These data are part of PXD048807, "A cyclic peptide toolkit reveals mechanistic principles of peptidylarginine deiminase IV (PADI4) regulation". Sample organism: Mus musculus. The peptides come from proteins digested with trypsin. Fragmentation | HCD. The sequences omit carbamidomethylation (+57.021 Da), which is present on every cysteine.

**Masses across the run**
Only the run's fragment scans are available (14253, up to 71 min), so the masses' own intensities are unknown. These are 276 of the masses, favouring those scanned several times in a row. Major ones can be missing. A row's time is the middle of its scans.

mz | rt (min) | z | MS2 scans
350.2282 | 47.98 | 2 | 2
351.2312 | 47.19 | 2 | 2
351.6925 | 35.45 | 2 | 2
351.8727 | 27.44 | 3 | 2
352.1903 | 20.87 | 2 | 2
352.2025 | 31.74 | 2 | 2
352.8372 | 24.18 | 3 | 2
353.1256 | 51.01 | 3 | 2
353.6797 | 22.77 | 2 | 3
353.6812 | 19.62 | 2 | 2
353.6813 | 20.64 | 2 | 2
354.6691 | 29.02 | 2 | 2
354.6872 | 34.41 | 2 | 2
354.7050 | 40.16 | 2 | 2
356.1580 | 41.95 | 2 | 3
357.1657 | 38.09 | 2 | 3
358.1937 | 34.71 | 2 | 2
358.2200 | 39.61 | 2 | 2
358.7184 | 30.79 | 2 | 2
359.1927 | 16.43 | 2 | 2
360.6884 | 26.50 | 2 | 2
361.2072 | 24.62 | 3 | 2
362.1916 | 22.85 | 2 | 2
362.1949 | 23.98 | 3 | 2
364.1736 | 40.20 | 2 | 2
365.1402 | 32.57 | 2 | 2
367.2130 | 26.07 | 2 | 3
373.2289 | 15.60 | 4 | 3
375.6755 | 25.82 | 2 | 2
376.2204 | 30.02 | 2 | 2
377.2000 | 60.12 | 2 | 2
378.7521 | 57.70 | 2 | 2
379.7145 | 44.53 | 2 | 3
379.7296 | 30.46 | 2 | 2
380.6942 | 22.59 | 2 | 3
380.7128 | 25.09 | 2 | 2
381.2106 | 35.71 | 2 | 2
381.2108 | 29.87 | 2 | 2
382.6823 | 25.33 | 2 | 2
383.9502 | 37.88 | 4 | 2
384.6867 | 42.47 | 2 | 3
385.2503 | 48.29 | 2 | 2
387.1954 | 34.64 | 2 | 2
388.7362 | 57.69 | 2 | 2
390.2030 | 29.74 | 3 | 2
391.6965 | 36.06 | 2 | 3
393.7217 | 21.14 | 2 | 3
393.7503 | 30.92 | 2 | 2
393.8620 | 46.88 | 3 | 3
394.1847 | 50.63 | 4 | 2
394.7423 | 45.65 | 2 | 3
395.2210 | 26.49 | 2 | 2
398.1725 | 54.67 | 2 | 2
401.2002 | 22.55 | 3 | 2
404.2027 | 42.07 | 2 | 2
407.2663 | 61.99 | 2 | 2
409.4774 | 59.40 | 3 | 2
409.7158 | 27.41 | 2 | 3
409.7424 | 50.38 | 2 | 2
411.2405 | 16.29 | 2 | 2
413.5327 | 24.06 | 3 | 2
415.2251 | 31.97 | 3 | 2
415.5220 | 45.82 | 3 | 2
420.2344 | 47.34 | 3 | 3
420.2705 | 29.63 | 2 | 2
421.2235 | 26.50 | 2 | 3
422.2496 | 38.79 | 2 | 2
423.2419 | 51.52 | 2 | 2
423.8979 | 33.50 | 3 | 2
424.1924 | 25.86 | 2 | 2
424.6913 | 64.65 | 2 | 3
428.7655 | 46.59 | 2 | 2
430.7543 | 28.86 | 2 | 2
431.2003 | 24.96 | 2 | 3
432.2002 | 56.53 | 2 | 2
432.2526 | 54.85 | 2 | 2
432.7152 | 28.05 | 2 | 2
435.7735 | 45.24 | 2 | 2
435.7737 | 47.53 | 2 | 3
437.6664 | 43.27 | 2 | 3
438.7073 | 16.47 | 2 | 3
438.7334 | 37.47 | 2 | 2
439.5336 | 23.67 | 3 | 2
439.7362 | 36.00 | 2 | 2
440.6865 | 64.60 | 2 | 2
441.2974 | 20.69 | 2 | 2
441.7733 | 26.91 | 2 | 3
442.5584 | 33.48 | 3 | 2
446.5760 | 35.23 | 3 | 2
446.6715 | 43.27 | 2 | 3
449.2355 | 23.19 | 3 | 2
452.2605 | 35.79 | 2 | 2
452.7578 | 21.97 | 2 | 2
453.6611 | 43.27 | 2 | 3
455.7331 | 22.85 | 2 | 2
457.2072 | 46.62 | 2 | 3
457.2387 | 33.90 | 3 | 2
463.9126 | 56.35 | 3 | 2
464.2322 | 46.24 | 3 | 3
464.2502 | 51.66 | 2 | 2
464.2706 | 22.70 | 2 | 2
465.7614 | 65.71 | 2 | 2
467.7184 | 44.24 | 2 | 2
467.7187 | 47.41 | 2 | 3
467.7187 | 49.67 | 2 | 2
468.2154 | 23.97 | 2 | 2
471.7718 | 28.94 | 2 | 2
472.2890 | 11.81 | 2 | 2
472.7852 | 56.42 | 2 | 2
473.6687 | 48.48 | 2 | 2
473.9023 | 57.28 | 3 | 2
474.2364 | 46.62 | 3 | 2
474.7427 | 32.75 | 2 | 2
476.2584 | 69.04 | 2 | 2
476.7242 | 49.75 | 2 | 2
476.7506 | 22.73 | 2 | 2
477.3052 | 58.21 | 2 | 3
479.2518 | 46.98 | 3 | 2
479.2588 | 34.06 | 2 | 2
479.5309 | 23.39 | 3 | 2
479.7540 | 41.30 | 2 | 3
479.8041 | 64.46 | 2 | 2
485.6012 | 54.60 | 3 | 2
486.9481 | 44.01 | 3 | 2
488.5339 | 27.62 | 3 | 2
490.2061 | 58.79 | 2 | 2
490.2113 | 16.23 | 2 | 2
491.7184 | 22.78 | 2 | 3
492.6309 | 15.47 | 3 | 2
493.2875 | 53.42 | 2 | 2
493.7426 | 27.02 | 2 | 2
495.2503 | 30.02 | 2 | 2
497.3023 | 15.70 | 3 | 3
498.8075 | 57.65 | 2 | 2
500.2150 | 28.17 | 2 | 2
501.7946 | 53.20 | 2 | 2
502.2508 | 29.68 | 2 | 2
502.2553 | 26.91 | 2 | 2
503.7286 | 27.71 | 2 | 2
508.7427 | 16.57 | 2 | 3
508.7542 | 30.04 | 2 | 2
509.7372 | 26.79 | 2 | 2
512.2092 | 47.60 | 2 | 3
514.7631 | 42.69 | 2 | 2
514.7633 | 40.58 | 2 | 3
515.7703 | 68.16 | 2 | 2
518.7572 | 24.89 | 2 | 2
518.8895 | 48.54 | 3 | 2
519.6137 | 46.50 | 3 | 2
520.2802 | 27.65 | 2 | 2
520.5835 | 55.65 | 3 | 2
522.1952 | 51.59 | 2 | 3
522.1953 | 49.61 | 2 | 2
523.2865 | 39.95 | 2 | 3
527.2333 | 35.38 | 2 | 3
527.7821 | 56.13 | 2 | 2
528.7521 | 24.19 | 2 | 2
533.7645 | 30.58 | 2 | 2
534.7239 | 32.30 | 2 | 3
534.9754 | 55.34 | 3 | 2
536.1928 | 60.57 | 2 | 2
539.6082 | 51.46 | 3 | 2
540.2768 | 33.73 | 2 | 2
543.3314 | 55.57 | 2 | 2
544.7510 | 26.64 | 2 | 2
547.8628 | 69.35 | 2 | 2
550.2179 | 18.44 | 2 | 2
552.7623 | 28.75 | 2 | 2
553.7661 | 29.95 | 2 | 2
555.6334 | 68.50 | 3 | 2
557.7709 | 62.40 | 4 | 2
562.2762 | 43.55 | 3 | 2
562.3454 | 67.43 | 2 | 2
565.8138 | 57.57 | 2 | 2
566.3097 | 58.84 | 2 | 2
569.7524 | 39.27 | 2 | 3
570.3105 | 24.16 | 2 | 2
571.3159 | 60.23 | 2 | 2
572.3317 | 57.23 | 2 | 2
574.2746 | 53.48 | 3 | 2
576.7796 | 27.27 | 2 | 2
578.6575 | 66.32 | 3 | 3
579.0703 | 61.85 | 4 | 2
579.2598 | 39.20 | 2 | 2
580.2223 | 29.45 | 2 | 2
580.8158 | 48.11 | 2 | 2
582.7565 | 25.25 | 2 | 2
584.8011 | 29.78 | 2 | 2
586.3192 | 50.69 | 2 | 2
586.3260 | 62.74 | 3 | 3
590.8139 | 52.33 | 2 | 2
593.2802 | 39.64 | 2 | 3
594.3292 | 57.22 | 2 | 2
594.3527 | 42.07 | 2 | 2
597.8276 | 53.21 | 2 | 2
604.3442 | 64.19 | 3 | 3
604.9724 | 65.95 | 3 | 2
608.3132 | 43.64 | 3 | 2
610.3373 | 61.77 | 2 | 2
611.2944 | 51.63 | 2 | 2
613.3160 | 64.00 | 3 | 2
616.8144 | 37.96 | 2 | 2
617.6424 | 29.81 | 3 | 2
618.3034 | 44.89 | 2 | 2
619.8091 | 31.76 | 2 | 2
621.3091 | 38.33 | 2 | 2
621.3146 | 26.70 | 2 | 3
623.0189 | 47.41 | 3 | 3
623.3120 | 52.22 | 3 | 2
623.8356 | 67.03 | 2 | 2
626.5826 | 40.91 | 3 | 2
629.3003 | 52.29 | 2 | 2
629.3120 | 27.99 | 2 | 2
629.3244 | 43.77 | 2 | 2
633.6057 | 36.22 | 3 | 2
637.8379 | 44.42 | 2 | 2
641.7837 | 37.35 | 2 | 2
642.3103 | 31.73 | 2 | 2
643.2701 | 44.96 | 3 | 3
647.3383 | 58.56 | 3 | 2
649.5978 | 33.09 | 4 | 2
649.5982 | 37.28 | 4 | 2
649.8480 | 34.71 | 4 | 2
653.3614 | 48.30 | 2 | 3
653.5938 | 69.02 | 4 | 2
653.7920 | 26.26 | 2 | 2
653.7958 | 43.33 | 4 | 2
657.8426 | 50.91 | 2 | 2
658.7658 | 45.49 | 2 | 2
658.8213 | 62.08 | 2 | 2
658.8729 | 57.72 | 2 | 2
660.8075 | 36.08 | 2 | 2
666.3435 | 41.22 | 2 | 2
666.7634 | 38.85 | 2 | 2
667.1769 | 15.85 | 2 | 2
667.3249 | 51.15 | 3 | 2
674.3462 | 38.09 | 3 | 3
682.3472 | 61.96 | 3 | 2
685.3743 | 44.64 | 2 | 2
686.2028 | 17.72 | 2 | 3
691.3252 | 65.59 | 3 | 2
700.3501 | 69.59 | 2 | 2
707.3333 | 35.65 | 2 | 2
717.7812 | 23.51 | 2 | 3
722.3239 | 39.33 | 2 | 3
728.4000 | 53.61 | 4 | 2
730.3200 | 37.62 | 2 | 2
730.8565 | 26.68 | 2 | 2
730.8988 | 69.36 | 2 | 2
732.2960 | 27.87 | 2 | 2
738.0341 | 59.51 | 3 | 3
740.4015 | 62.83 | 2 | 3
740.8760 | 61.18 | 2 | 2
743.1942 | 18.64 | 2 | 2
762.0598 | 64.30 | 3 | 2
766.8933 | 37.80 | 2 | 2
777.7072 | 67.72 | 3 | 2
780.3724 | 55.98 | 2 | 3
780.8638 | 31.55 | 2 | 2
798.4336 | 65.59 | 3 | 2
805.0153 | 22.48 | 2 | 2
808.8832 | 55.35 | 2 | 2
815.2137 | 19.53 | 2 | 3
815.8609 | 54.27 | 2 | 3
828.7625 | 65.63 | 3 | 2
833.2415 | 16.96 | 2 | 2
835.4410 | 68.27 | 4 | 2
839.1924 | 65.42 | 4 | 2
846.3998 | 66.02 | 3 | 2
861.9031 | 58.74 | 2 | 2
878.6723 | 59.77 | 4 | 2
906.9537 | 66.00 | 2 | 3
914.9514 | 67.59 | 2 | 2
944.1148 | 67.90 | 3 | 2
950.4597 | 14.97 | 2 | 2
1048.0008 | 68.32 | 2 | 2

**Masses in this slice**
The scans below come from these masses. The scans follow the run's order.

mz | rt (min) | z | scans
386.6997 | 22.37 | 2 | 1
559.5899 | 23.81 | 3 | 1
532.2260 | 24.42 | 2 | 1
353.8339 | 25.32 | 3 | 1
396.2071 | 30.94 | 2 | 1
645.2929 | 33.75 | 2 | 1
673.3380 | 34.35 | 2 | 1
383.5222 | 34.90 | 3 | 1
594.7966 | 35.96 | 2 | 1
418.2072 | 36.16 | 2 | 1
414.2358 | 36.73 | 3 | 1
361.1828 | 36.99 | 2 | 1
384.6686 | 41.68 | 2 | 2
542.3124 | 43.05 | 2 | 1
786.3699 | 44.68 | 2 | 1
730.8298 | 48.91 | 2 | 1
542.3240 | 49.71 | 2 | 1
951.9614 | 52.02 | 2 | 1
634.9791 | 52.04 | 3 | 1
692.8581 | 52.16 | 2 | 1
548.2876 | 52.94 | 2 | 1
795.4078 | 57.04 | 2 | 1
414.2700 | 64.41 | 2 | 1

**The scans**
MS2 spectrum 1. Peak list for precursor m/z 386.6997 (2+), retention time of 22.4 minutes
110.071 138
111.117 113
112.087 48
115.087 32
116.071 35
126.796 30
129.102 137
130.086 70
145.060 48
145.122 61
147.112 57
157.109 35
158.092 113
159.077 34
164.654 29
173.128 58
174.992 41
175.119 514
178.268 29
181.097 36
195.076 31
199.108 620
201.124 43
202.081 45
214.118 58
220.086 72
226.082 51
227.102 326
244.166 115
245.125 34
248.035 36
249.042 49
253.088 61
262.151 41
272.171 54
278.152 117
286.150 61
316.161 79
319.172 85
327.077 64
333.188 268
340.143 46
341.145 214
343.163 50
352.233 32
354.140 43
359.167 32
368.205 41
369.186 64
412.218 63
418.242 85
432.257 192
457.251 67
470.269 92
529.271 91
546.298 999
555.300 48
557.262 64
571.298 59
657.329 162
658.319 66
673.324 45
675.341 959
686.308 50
Assignment: PENVASR
Reliability: 0.99
Labelled peaks: 112.087 (Imm-R-NH3), 157.109 (y1-H2O), 158.092 (y1-NH3), 159.077 (int. AS), 175.119 (y1), 199.108 (a2), 214.118 (int. NV), 227.102 (b2), 245.125 (y2-NH3), 262.151 (y2), 316.161 (y3-NH3), 333.188 (y3), 341.145 (b3), 343.163 (int. ENV), 432.257 (y4), 529.271 (y5-NH3), 546.298 (y5), 657.329 (y6-H2O), 658.319 (y6-NH3), 675.341 (y6)

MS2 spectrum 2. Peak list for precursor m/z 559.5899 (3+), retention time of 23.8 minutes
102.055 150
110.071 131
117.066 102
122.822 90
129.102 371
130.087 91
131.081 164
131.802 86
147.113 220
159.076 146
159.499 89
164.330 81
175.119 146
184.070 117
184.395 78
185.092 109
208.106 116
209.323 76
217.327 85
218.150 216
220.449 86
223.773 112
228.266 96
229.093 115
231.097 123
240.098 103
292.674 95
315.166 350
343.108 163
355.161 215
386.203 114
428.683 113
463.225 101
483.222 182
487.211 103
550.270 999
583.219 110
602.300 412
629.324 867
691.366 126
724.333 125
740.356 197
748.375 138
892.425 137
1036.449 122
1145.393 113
Assignment: unidentified

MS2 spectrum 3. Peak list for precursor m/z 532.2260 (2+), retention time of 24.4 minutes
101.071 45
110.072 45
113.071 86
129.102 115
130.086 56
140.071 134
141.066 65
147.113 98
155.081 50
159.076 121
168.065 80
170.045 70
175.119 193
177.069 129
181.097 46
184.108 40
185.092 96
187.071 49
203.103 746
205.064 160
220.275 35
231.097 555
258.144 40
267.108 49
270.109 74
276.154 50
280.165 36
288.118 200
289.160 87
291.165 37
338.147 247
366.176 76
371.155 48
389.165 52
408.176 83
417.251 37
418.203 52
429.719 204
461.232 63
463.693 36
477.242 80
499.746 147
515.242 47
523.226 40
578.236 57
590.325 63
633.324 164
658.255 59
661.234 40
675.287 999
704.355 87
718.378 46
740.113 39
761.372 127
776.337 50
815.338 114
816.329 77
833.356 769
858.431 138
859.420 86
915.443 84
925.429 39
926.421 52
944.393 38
Assignment: TEGTPCENR
Reliability: 0.99
Labelled peaks: 141.066 (int. GT-H2O), 159.076 (int. GT), 175.119 (y1), 187.071 (int. EG), 203.103 (a2), 231.097 (b2), 270.109 (b3-H2O), 288.118 (b3), 289.160 (y2), 338.147 (y5^2), 371.155 (b4-H2O), 389.165 (b4), 408.176 (y7-H2O^2), 418.203 (y3), 523.226 (parent-H2O^2), 578.236 (y4), 658.255 (y5-NH3), 675.287 (y5), 776.337 (y6), 815.338 (y7-H2O), 816.329 (y7-NH3), 833.356 (y7), 944.393 (y8-H2O)

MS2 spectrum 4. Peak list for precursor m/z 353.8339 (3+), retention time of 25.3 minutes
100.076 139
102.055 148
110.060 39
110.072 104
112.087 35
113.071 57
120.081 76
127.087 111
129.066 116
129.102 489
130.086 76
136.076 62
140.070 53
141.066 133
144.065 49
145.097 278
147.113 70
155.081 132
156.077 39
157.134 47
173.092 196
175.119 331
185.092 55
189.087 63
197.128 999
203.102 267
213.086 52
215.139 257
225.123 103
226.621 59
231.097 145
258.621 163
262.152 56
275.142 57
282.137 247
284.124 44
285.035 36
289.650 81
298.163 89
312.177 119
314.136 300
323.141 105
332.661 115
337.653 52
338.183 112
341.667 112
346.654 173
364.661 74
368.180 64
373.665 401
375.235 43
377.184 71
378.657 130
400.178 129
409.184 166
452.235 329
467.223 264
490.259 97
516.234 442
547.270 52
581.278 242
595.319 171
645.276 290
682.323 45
Assignment: ELATEGM[+15.9949]HR
Reliability: 0.99
Labelled peaks: 102.055 (a1), 110.072 (Imm-H), 112.087 (Imm-R-NH3), 175.119 (y1), 215.139 (a2), 225.123 (b2-H2O), 226.621 (y4-CH4SO^2), 258.621 (y4^2), 312.177 (y2), 314.136 (y5-H2O^2), 323.141 (y5^2), 341.667 (y6-CH4SO^2), 364.661 (y6-H2O^2), 373.665 (y6^2), 377.184 (y7-CH4SO^2), 400.178 (y7-H2O^2), 409.184 (y7^2), 452.235 (y4-CH4SO), 516.234 (y4), 581.278 (y5-CH4SO), 645.276 (y5), 682.323 (y6-CH4SO)

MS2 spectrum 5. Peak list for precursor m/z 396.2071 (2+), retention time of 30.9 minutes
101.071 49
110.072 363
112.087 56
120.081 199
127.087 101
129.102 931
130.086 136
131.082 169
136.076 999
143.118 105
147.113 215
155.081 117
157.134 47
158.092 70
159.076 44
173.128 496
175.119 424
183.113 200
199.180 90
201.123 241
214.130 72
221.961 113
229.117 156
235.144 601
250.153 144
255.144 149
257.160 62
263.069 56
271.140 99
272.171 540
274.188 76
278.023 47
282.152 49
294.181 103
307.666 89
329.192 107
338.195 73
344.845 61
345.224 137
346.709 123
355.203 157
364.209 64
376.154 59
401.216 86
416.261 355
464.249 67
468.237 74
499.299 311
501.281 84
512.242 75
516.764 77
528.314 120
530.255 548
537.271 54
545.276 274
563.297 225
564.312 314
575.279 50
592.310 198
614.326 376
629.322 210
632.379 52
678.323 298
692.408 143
Assignment: LDM[+15.9949]AAVR
Reliability: 0.99
Labelled peaks: 112.087 (Imm-R-NH3), 158.092 (y1-NH3), 175.119 (y1), 201.123 (a2), 229.117 (b2), 250.153 (y5-CH4SO^2), 257.160 (y2-NH3), 274.188 (y2), 282.152 (y5^2), 345.224 (y3), 364.209 (parent-CH4SO^2), 376.154 (b3), 416.261 (y4), 499.299 (y5-CH4SO), 563.297 (y5), 614.326 (y6-CH4SO), 678.323 (y6)

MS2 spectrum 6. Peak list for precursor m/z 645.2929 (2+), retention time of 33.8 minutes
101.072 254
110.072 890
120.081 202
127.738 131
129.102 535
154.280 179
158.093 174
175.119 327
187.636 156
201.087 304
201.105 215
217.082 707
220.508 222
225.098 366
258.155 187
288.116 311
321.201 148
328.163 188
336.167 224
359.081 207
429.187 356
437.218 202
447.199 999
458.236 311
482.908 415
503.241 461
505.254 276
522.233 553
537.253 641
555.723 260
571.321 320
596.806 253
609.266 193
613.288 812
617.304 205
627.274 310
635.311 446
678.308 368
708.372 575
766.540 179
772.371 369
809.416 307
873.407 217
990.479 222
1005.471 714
Assignment: TDAETHLAEM[+15.9949]R
Reliability: 0.99
Labelled peaks: 110.072 (Imm-H), 158.093 (y1-NH3), 175.119 (y1), 217.082 (b2), 258.155 (y2-CH4SO), 288.116 (b3), 437.218 (y7^2), 458.236 (y4-CH4SO), 505.254 (y9-CH4SO^2), 522.233 (y4), 537.253 (y9^2), 571.321 (y5-CH4SO), 613.288 (parent-CH4SO^2), 617.304 (y5-H2O), 635.311 (y5), 708.372 (y6-CH4SO), 772.371 (y6), 873.407 (y7)

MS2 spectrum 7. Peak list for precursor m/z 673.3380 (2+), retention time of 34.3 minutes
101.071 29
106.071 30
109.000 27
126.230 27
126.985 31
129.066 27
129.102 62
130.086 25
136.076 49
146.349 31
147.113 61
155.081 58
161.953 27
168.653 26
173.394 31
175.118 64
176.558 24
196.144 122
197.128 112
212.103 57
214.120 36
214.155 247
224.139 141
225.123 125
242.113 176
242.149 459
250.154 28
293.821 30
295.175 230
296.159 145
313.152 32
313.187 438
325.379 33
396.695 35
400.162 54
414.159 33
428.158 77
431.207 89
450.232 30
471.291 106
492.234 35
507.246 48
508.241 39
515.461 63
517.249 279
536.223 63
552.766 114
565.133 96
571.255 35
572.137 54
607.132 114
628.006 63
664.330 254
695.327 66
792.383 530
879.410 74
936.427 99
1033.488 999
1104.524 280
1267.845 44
Assignment: QLAPGSPSTSASSR
Reliability: 0.99
Labelled peaks: 101.071 (a1), 155.081 (int. PG), 175.118 (y1), 214.155 (a2), 224.139 (b2-H2O), 225.123 (b2-NH3), 242.113 (int. PGS), 242.149 (b2), 295.175 (b3-H2O), 296.159 (b3-NH3), 313.152 (int. APGS), 313.187 (b3), 396.695 (y8^2), 431.207 (y9-H2O^2), 450.232 (b5-NH3), 507.246 (y5), 508.241 (y11-H2O^2), 517.249 (y11^2), 552.766 (y12^2), 664.330 (parent-H2O^2), 695.327 (y7), 792.383 (y8), 879.410 (y9), 936.427 (y10), 1033.488 (y11), 1104.524 (y12)

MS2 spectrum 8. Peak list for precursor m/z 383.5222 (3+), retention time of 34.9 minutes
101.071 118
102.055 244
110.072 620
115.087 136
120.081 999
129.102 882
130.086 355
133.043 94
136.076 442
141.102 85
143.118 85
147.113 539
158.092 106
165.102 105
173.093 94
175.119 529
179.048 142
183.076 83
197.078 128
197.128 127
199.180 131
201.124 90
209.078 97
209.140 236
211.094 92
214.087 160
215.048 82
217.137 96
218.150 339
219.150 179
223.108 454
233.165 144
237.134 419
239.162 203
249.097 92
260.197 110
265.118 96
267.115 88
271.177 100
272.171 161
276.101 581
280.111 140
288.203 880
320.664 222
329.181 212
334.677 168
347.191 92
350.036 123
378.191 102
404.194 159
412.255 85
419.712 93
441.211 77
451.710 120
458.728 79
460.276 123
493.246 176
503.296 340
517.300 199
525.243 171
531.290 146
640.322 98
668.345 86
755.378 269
Assignment: VFM[+15.9949]SHQDLR
Reliability: 0.99
Labelled peaks: 101.071 (Imm-Q), 110.072 (Imm-H), 120.081 (Imm-F), 158.092 (y1-NH3), 175.119 (y1), 219.150 (a2), 271.177 (y2-NH3), 288.203 (y2), 334.677 (y5^2), 378.191 (y6^2), 419.712 (y7-CH4SO^2), 451.710 (y7^2), 493.246 (y8-CH4SO^2), 525.243 (y8^2), 531.290 (y4), 668.345 (y5), 755.378 (y6)

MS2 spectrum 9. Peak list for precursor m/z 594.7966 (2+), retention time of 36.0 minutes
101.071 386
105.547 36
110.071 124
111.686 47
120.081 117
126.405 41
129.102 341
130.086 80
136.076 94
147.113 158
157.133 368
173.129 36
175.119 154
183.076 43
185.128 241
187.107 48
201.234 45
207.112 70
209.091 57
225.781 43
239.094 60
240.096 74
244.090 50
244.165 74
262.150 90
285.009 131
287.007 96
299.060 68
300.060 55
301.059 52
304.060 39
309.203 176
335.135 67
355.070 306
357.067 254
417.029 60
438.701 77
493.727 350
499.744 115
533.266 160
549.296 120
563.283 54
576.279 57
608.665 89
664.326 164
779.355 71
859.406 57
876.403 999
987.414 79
Assignment: ALQPDDSTVSR
Reliability: 0.99
Labelled peaks: 101.071 (Imm-Q), 157.133 (a2), 175.119 (y1), 185.128 (b2), 187.107 (int. VS), 262.150 (y2), 438.701 (y8^2), 493.727 (y9-H2O^2), 549.296 (y5), 664.326 (y6), 779.355 (y7), 876.403 (y8)

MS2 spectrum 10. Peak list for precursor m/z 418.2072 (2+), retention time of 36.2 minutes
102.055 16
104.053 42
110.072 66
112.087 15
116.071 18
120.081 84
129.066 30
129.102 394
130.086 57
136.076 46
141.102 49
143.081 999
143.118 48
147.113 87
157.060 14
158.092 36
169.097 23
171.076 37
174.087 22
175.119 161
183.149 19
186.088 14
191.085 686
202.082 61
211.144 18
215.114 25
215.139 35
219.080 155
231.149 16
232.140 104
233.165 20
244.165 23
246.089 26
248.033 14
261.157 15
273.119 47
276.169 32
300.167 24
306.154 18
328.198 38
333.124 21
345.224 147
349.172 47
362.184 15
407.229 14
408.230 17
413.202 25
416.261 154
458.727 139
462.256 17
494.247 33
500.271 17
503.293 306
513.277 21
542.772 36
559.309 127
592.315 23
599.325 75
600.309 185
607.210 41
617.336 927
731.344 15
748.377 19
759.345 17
Assignment: SMNSALGR
Reliability: 0.99
Labelled peaks: 104.053 (Imm-M), 112.087 (Imm-R-NH3), 158.092 (y1-NH3), 174.087 (int. NS-CO), 175.119 (y1), 191.085 (a2), 202.082 (int. NS), 215.114 (y2-NH3), 219.080 (b2), 232.140 (y2), 246.089 (int. MN), 273.119 (int. NSA), 300.167 (y6-H2O^2), 328.198 (y3-NH3), 333.124 (b3), 345.224 (y3), 416.261 (y4), 503.293 (y5), 599.325 (y6-H2O), 600.309 (y6-NH3), 617.336 (y6), 731.344 (y7-NH3), 748.377 (y7)

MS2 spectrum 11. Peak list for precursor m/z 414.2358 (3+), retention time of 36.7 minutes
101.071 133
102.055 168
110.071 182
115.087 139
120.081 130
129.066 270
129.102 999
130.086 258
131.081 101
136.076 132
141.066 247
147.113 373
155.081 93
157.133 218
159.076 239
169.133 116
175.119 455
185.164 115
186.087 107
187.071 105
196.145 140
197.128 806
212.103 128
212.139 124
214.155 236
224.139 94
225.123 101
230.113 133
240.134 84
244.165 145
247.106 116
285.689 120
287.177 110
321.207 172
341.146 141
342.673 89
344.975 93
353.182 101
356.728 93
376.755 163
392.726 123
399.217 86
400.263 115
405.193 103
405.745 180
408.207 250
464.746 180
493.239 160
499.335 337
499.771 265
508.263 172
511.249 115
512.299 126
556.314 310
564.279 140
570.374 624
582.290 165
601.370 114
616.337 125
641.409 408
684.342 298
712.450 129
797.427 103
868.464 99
Assignment: QIEASAAAVRPK
Reliability: 0.90
Labelled peaks: 101.071 (a1), 102.055 (Imm-E), 129.102 (y1-H2O), 130.086 (y1-NH3), 147.113 (y1), 212.103 (int. ASA-H2O), 214.155 (a2), 224.139 (b2-H2O), 225.123 (b2-NH3), 230.113 (int. ASA), 244.165 (y2), 285.689 (y5^2), 321.207 (y6^2), 353.182 (b3-H2O), 356.728 (y7^2), 400.263 (y3), 499.335 (y4), 511.249 (b5-H2O), 570.374 (y5), 582.290 (b6-H2O), 641.409 (y6), 712.450 (y7)

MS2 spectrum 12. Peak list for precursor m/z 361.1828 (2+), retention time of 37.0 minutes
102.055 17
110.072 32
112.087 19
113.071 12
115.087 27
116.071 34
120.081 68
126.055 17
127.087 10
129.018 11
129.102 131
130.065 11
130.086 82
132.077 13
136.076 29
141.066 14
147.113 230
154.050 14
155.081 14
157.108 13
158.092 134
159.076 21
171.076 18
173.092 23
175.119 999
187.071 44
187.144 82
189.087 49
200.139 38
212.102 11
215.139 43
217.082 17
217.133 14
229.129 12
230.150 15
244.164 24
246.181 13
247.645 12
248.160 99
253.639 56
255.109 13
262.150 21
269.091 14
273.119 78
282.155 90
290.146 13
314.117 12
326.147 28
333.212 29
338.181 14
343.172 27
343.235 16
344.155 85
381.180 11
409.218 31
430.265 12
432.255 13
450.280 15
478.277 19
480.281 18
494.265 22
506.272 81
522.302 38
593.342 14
Assignment: unidentified

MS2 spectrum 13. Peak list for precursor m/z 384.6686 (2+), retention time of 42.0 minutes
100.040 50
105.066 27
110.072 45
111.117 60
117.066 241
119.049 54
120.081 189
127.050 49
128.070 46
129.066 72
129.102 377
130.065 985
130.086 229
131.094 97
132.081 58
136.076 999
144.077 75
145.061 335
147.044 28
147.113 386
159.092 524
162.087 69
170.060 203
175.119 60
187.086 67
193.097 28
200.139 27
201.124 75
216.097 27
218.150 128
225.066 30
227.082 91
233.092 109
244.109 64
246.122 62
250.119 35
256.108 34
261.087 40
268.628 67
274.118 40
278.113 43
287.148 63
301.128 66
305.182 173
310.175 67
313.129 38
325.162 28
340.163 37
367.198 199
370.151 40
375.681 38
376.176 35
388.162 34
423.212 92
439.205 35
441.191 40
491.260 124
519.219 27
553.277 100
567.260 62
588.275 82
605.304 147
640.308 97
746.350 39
Assignment: not identified

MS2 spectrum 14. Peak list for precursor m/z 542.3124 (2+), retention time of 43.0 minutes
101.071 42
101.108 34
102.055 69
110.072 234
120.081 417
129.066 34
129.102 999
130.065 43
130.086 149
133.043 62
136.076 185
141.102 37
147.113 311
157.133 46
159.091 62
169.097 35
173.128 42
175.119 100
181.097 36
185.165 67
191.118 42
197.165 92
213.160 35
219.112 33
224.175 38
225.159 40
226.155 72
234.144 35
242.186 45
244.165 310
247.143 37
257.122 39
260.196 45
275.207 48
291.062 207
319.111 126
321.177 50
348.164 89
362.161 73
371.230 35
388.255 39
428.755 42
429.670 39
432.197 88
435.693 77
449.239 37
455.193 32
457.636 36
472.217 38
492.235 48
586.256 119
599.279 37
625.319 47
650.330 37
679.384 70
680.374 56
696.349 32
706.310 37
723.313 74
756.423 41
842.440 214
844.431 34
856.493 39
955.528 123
Assignment: KLYYQQLK
Reliability: 0.99
Labelled peaks: 101.071 (Imm-Q), 101.108 (a1), 129.102 (y1-H2O), 130.086 (y1-NH3), 136.076 (Imm-Y), 147.113 (y1), 224.175 (b2-H2O), 225.159 (b2-NH3), 242.186 (b2), 260.196 (y2), 371.230 (y3-NH3), 388.255 (y3), 455.193 (int. YYQ), 842.440 (y6), 955.528 (y7)

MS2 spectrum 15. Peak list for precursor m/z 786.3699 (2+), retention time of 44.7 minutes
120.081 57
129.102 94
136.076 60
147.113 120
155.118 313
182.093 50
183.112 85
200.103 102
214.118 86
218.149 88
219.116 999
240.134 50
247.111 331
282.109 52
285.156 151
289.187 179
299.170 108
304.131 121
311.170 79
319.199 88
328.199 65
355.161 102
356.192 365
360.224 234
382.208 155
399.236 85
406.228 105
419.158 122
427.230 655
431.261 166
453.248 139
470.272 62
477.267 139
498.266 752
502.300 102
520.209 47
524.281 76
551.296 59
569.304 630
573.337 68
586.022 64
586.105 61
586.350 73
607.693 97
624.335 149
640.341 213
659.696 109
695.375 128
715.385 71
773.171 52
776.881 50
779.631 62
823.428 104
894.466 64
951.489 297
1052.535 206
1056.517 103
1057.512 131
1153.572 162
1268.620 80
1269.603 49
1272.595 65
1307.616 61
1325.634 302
Assignment: M[+15.9949]VGDTTGAQAFASTAK
Reliability: 0.99
Labelled peaks: 120.081 (Imm-F), 129.102 (y1-H2O), 147.113 (y1), 183.112 (b2-CH4SO), 218.149 (y2), 219.116 (a2), 240.134 (b3-CH4SO), 247.111 (b2), 304.131 (b3), 319.199 (y3), 355.161 (b4-CH4SO), 406.228 (y4), 419.158 (b4), 477.267 (y5), 520.209 (b5), 624.335 (y6), 695.375 (y7), 823.428 (y8), 894.466 (y9), 951.489 (y10), 1052.535 (y11), 1153.572 (y12), 1268.620 (y13), 1307.616 (y14-H2O), 1325.634 (y14)

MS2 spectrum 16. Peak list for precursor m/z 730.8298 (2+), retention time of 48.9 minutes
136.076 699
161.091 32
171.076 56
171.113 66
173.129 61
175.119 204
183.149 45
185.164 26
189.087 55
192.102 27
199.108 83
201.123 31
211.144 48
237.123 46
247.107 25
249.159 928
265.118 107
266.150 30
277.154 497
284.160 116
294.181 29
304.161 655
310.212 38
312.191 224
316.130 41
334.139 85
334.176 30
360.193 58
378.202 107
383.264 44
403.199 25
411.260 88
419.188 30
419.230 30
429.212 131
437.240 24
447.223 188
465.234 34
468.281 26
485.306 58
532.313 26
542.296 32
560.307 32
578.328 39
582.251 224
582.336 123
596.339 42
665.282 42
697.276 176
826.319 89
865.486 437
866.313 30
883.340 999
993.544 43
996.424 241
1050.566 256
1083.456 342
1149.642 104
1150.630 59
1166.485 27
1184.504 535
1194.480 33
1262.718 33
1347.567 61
Assignment: IYTSIGEDYDER
Reliability: 0.99
Labelled peaks: 136.076 (Imm-Y), 161.091 (int. TS-CO), 171.076 (int. TS-H2O), 171.113 (int. IG), 173.129 (int. SI-CO), 175.119 (y1), 189.087 (int. TS), 201.123 (int. SI), 237.123 (int. YT-CO), 247.107 (int. YT-H2O), 249.159 (a2), 265.118 (int. YT), 277.154 (b2), 304.161 (y2), 360.193 (b3-H2O), 378.202 (b3), 419.188 (y3), 437.240 (a4), 447.223 (b4-H2O), 465.234 (b4), 560.307 (b5-H2O), 582.251 (y4), 665.282 (y11-H2O^2), 697.276 (y5), 826.319 (y6), 866.313 (y7-NH3), 883.340 (y7), 996.424 (y8), 1083.456 (y9), 1166.485 (y10-H2O), 1184.504 (y10), 1347.567 (y11)

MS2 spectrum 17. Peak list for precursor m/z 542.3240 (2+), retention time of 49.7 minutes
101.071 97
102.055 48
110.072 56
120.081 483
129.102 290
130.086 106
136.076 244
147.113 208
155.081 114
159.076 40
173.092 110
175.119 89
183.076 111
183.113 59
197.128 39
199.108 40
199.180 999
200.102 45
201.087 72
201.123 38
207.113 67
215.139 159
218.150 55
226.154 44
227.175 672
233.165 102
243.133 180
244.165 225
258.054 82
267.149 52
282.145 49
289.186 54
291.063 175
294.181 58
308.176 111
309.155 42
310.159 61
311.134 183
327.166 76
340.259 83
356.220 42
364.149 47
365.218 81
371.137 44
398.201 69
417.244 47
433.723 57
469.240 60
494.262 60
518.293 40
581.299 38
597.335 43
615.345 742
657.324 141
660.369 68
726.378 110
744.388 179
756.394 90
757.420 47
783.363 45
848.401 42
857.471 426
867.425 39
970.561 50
Assignment: LLLEPTQAAK
Reliability: 0.99
Labelled peaks: 101.071 (Imm-Q), 102.055 (Imm-E), 129.102 (y1-H2O), 130.086 (y1-NH3), 147.113 (y1), 199.108 (int. PT), 199.180 (a2), 200.102 (int. QA), 201.123 (y2-NH3), 215.139 (int. LE-CO), 218.150 (y2), 227.175 (b2), 243.133 (int. LE), 289.186 (y3), 308.176 (y6^2), 309.155 (int. PTQ-H2O), 327.166 (int. PTQ), 340.259 (b3), 356.220 (int. LLE), 398.201 (int. PTQA), 417.244 (y4), 469.240 (int. PTQAA), 518.293 (y5), 597.335 (y6-H2O), 615.345 (y6), 726.378 (y7-H2O), 744.388 (y7), 857.471 (y8), 970.561 (y9)

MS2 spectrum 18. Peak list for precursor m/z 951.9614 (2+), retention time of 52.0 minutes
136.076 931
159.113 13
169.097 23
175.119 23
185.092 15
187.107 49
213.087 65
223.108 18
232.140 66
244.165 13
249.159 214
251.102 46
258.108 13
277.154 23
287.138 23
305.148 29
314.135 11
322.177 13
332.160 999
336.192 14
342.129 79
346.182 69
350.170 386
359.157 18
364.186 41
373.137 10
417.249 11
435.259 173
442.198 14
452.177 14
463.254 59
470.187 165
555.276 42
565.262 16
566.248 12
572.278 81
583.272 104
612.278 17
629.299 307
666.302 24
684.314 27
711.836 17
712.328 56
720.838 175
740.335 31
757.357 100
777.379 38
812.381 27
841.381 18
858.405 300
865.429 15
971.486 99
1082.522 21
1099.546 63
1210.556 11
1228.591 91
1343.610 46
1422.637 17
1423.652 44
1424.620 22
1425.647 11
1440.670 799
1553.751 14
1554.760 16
Assignment: VSYIPDEQITQGPENGR
Reliability: 0.99
Labelled peaks: 136.076 (Imm-Y), 159.113 (a2), 169.097 (b2-H2O), 175.119 (y1), 185.092 (int. PD-CO), 187.107 (b2), 213.087 (int. PD), 223.108 (int. SY-CO), 232.140 (y2), 249.159 (int. YI-CO), 251.102 (int. SY), 258.108 (int. EQ), 277.154 (int. YI), 322.177 (a3), 332.160 (b3-H2O), 342.129 (int. PDE), 346.182 (y3), 350.170 (b3), 364.186 (int. SYI), 373.137 (int. DEQ), 435.259 (a4), 463.254 (b4), 470.187 (int. PDEQ), 572.278 (y5), 583.272 (int. PDEQI), 612.278 (y6-NH3), 629.299 (y6), 684.314 (int. PDEQIT), 711.836 (y13-H2O^2), 712.328 (y13-NH3^2), 720.838 (y13^2), 740.335 (y7-NH3), 757.357 (y7), 777.379 (y14^2), 841.381 (y8-NH3), 858.405 (y8), 971.486 (y9), 1082.522 (y10-NH3), 1099.546 (y10), 1228.591 (y11), 1343.610 (y12), 1423.652 (y13-NH3), 1440.670 (y13), 1553.751 (y14), 1554.760 (y14 M+1)

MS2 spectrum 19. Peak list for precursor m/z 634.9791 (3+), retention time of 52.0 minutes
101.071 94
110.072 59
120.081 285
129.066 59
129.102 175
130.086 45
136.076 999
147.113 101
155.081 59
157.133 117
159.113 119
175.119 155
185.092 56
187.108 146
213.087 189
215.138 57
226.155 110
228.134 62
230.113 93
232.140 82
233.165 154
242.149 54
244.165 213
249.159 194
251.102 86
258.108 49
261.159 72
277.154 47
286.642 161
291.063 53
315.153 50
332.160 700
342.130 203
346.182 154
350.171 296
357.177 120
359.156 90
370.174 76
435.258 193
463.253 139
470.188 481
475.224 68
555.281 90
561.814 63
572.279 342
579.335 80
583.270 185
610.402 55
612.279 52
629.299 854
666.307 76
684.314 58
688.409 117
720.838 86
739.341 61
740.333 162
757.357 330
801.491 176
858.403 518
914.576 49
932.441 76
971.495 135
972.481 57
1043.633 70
Same neutral mass as scan 18, at another charge and at about the same time. The peaks in common include that scan's y2, y3, y5, y6, y7, y8, y9 and y13^2.
Assignment: VSYIPDEQITQGPENGR
Reliability: 0.99
Labelled peaks: 101.071 (Imm-Q), 136.076 (Imm-Y), 155.081 (int. GP), 159.113 (a2), 175.119 (y1), 185.092 (int. PD-CO), 187.108 (b2), 213.087 (int. PD), 215.138 (int. IT), 230.113 (int. TQ), 232.140 (y2), 242.149 (int. QI), 249.159 (int. YI-CO), 251.102 (int. SY), 258.108 (int. EQ), 277.154 (int. YI), 286.642 (y5^2), 315.153 (y6^2), 332.160 (b3-H2O), 342.130 (int. PDE), 346.182 (y3), 350.171 (b3), 370.174 (y7-H2O^2), 435.258 (a4), 463.253 (b4), 470.188 (int. PDEQ), 475.224 (y4), 572.279 (y5), 583.270 (int. PDEQI), 629.299 (y6), 684.314 (int. PDEQIT), 720.838 (y13^2), 739.341 (y7-H2O), 740.333 (y7-NH3), 757.357 (y7), 858.403 (y8), 932.441 (b8), 971.495 (y9)

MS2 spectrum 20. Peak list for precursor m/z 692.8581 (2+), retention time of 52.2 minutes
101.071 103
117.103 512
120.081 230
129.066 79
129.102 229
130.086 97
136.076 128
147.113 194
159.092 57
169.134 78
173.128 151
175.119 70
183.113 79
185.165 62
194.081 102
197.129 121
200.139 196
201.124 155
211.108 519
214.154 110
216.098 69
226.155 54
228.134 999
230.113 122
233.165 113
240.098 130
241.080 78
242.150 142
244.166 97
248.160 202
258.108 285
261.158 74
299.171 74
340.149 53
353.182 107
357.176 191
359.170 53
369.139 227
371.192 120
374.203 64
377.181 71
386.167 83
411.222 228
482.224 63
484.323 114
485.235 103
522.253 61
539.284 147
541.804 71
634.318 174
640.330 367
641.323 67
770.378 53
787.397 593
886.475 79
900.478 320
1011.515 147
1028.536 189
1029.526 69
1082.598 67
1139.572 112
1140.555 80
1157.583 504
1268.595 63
Assignment: VQEQIFTQYTK
Reliability: 0.99
Labelled peaks: 101.071 (Imm-Q), 120.081 (Imm-F), 129.102 (y1-H2O), 130.086 (y1-NH3), 136.076 (Imm-Y), 147.113 (y1), 200.139 (a2), 211.108 (b2-NH3), 214.154 (int. QI-CO), 228.134 (b2), 230.113 (int. TQ), 233.165 (int. IF-CO), 240.098 (int. QE-H2O), 242.150 (int. QI), 248.160 (y2), 258.108 (int. QE), 261.158 (int. IF), 340.149 (b3-NH3), 353.182 (int. EQI-H2O), 357.176 (b3), 359.170 (int. FTQ-H2O), 371.192 (int. EQI), 377.181 (int. FTQ), 386.167 (int. QEQ), 411.222 (y3), 485.235 (b4), 522.253 (y4-NH3), 539.284 (y4), 634.318 (y10-H2O^2), 640.330 (y5), 770.378 (y6-NH3), 787.397 (y6), 900.478 (y7), 1011.515 (y8-NH3), 1028.536 (y8), 1139.572 (y9-H2O), 1140.555 (y9-NH3), 1157.583 (y9)

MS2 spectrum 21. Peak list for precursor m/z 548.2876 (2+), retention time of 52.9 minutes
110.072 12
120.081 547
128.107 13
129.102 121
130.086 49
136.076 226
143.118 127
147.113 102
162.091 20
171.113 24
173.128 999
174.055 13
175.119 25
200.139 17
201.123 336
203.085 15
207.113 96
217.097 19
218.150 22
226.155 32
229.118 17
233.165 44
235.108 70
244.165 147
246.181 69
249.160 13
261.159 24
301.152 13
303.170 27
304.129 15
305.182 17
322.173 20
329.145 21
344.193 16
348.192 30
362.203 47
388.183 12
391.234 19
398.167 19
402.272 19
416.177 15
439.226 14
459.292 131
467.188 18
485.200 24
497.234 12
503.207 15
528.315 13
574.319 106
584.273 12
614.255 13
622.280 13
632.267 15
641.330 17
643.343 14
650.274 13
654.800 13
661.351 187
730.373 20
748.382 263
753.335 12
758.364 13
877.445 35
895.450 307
Assignment: SLFSSN[+0.9840]GGVVK
Reliability: 0.99
Labelled peaks: 120.081 (Imm-F), 129.102 (y1-H2O), 130.086 (y1-NH3), 147.113 (y1), 173.128 (a2), 201.123 (b2), 207.113 (int. FS-CO), 217.097 (int. FS-H2O), 233.165 (int. LF-CO), 235.108 (int. FS), 246.181 (y2), 261.159 (int. LF), 322.173 (y7-H2O^2), 329.145 (int. N[+0.9840]GGV), 348.192 (b3), 402.272 (y4), 439.226 (y9-H2O^2), 459.292 (y5), 574.319 (y6), 643.343 (y7-H2O), 661.351 (y7), 730.373 (y8-H2O), 748.382 (y8), 877.445 (y9-H2O), 895.450 (y9)

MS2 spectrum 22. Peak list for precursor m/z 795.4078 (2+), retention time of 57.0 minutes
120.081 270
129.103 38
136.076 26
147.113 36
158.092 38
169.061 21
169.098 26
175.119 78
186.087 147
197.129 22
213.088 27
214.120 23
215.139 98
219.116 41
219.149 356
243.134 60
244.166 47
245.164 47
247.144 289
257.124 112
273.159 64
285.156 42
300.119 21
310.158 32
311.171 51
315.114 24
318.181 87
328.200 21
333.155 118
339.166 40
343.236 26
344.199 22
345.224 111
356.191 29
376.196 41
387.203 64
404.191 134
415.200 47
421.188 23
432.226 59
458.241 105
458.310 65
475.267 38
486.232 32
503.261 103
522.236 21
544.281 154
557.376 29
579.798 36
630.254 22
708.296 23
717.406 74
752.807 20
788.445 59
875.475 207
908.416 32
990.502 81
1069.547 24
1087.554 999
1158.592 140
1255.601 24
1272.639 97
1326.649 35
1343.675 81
Assignment: VFANAPDSACVIGLR
Reliability: 0.99
Labelled peaks: 120.081 (Imm-F), 158.092 (y1-NH3), 169.098 (int. AP), 175.119 (y1), 186.087 (int. AN), 213.088 (int. PD), 219.149 (a2), 247.144 (b2), 257.124 (int. ANA), 300.119 (int. PDS), 318.181 (b3), 328.200 (y3-NH3), 333.155 (int. FAN), 345.224 (y3), 404.191 (int. FANA), 415.200 (b4-NH3), 432.226 (b4), 458.310 (y4), 475.267 (a5), 486.232 (b5-NH3), 503.261 (b5), 544.281 (y10^2), 557.376 (y5), 579.798 (y11^2), 630.254 (int. PDSACV), 717.406 (y6), 788.445 (y7), 875.475 (y8), 990.502 (y9), 1069.547 (y10-H2O), 1087.554 (y10), 1158.592 (y11), 1255.601 (y12-NH3), 1272.639 (y12), 1326.649 (y13-NH3), 1343.675 (y13)

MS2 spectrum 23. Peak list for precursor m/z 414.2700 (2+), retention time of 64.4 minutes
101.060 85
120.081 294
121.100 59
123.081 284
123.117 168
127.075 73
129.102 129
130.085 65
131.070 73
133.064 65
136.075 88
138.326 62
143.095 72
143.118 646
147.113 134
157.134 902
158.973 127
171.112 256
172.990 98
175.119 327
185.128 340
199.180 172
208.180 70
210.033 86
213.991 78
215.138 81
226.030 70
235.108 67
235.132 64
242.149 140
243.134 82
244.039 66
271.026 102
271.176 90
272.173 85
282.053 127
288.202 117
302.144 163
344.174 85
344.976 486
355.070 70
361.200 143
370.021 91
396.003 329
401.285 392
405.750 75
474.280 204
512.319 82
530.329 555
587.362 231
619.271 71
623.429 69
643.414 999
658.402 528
Assignment: ALLELLR
Reliability: 0.90
Labelled peaks: 157.134 (a2), 175.119 (y1), 185.128 (b2), 271.176 (y2-NH3), 288.202 (y2), 401.285 (y3), 512.319 (y4-H2O), 530.329 (y4), 643.414 (y5)

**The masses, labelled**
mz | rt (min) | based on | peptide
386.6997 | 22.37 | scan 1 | PENVASR
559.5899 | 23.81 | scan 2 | no label
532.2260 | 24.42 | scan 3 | TEGTPCENR
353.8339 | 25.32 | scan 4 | ELATEGM[+15.9949]HR
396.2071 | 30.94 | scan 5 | LDM[+15.9949]AAVR
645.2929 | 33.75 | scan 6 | TDAETHLAEM[+15.9949]R
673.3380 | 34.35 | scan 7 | QLAPGSPSTSASSR
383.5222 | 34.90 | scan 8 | VFM[+15.9949]SHQDLR
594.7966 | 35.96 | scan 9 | ALQPDDSTVSR
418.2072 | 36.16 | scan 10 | SMNSALGR
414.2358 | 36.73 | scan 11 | QIEASAAAVRPK
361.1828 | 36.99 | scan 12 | no label
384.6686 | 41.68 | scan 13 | no label
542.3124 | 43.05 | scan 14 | KLYYQQLK
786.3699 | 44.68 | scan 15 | M[+15.9949]VGDTTGAQAFASTAK
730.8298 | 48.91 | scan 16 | IYTSIGEDYDER
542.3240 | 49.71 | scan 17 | LLLEPTQAAK
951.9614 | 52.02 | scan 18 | VSYIPDEQITQGPENGR
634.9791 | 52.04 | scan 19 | VSYIPDEQITQGPENGR
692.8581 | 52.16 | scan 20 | VQEQIFTQYTK
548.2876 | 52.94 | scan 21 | SLFSSN[+0.9840]GGVVK
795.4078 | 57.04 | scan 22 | VFANAPDSACVIGLR
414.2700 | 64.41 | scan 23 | ALLELLR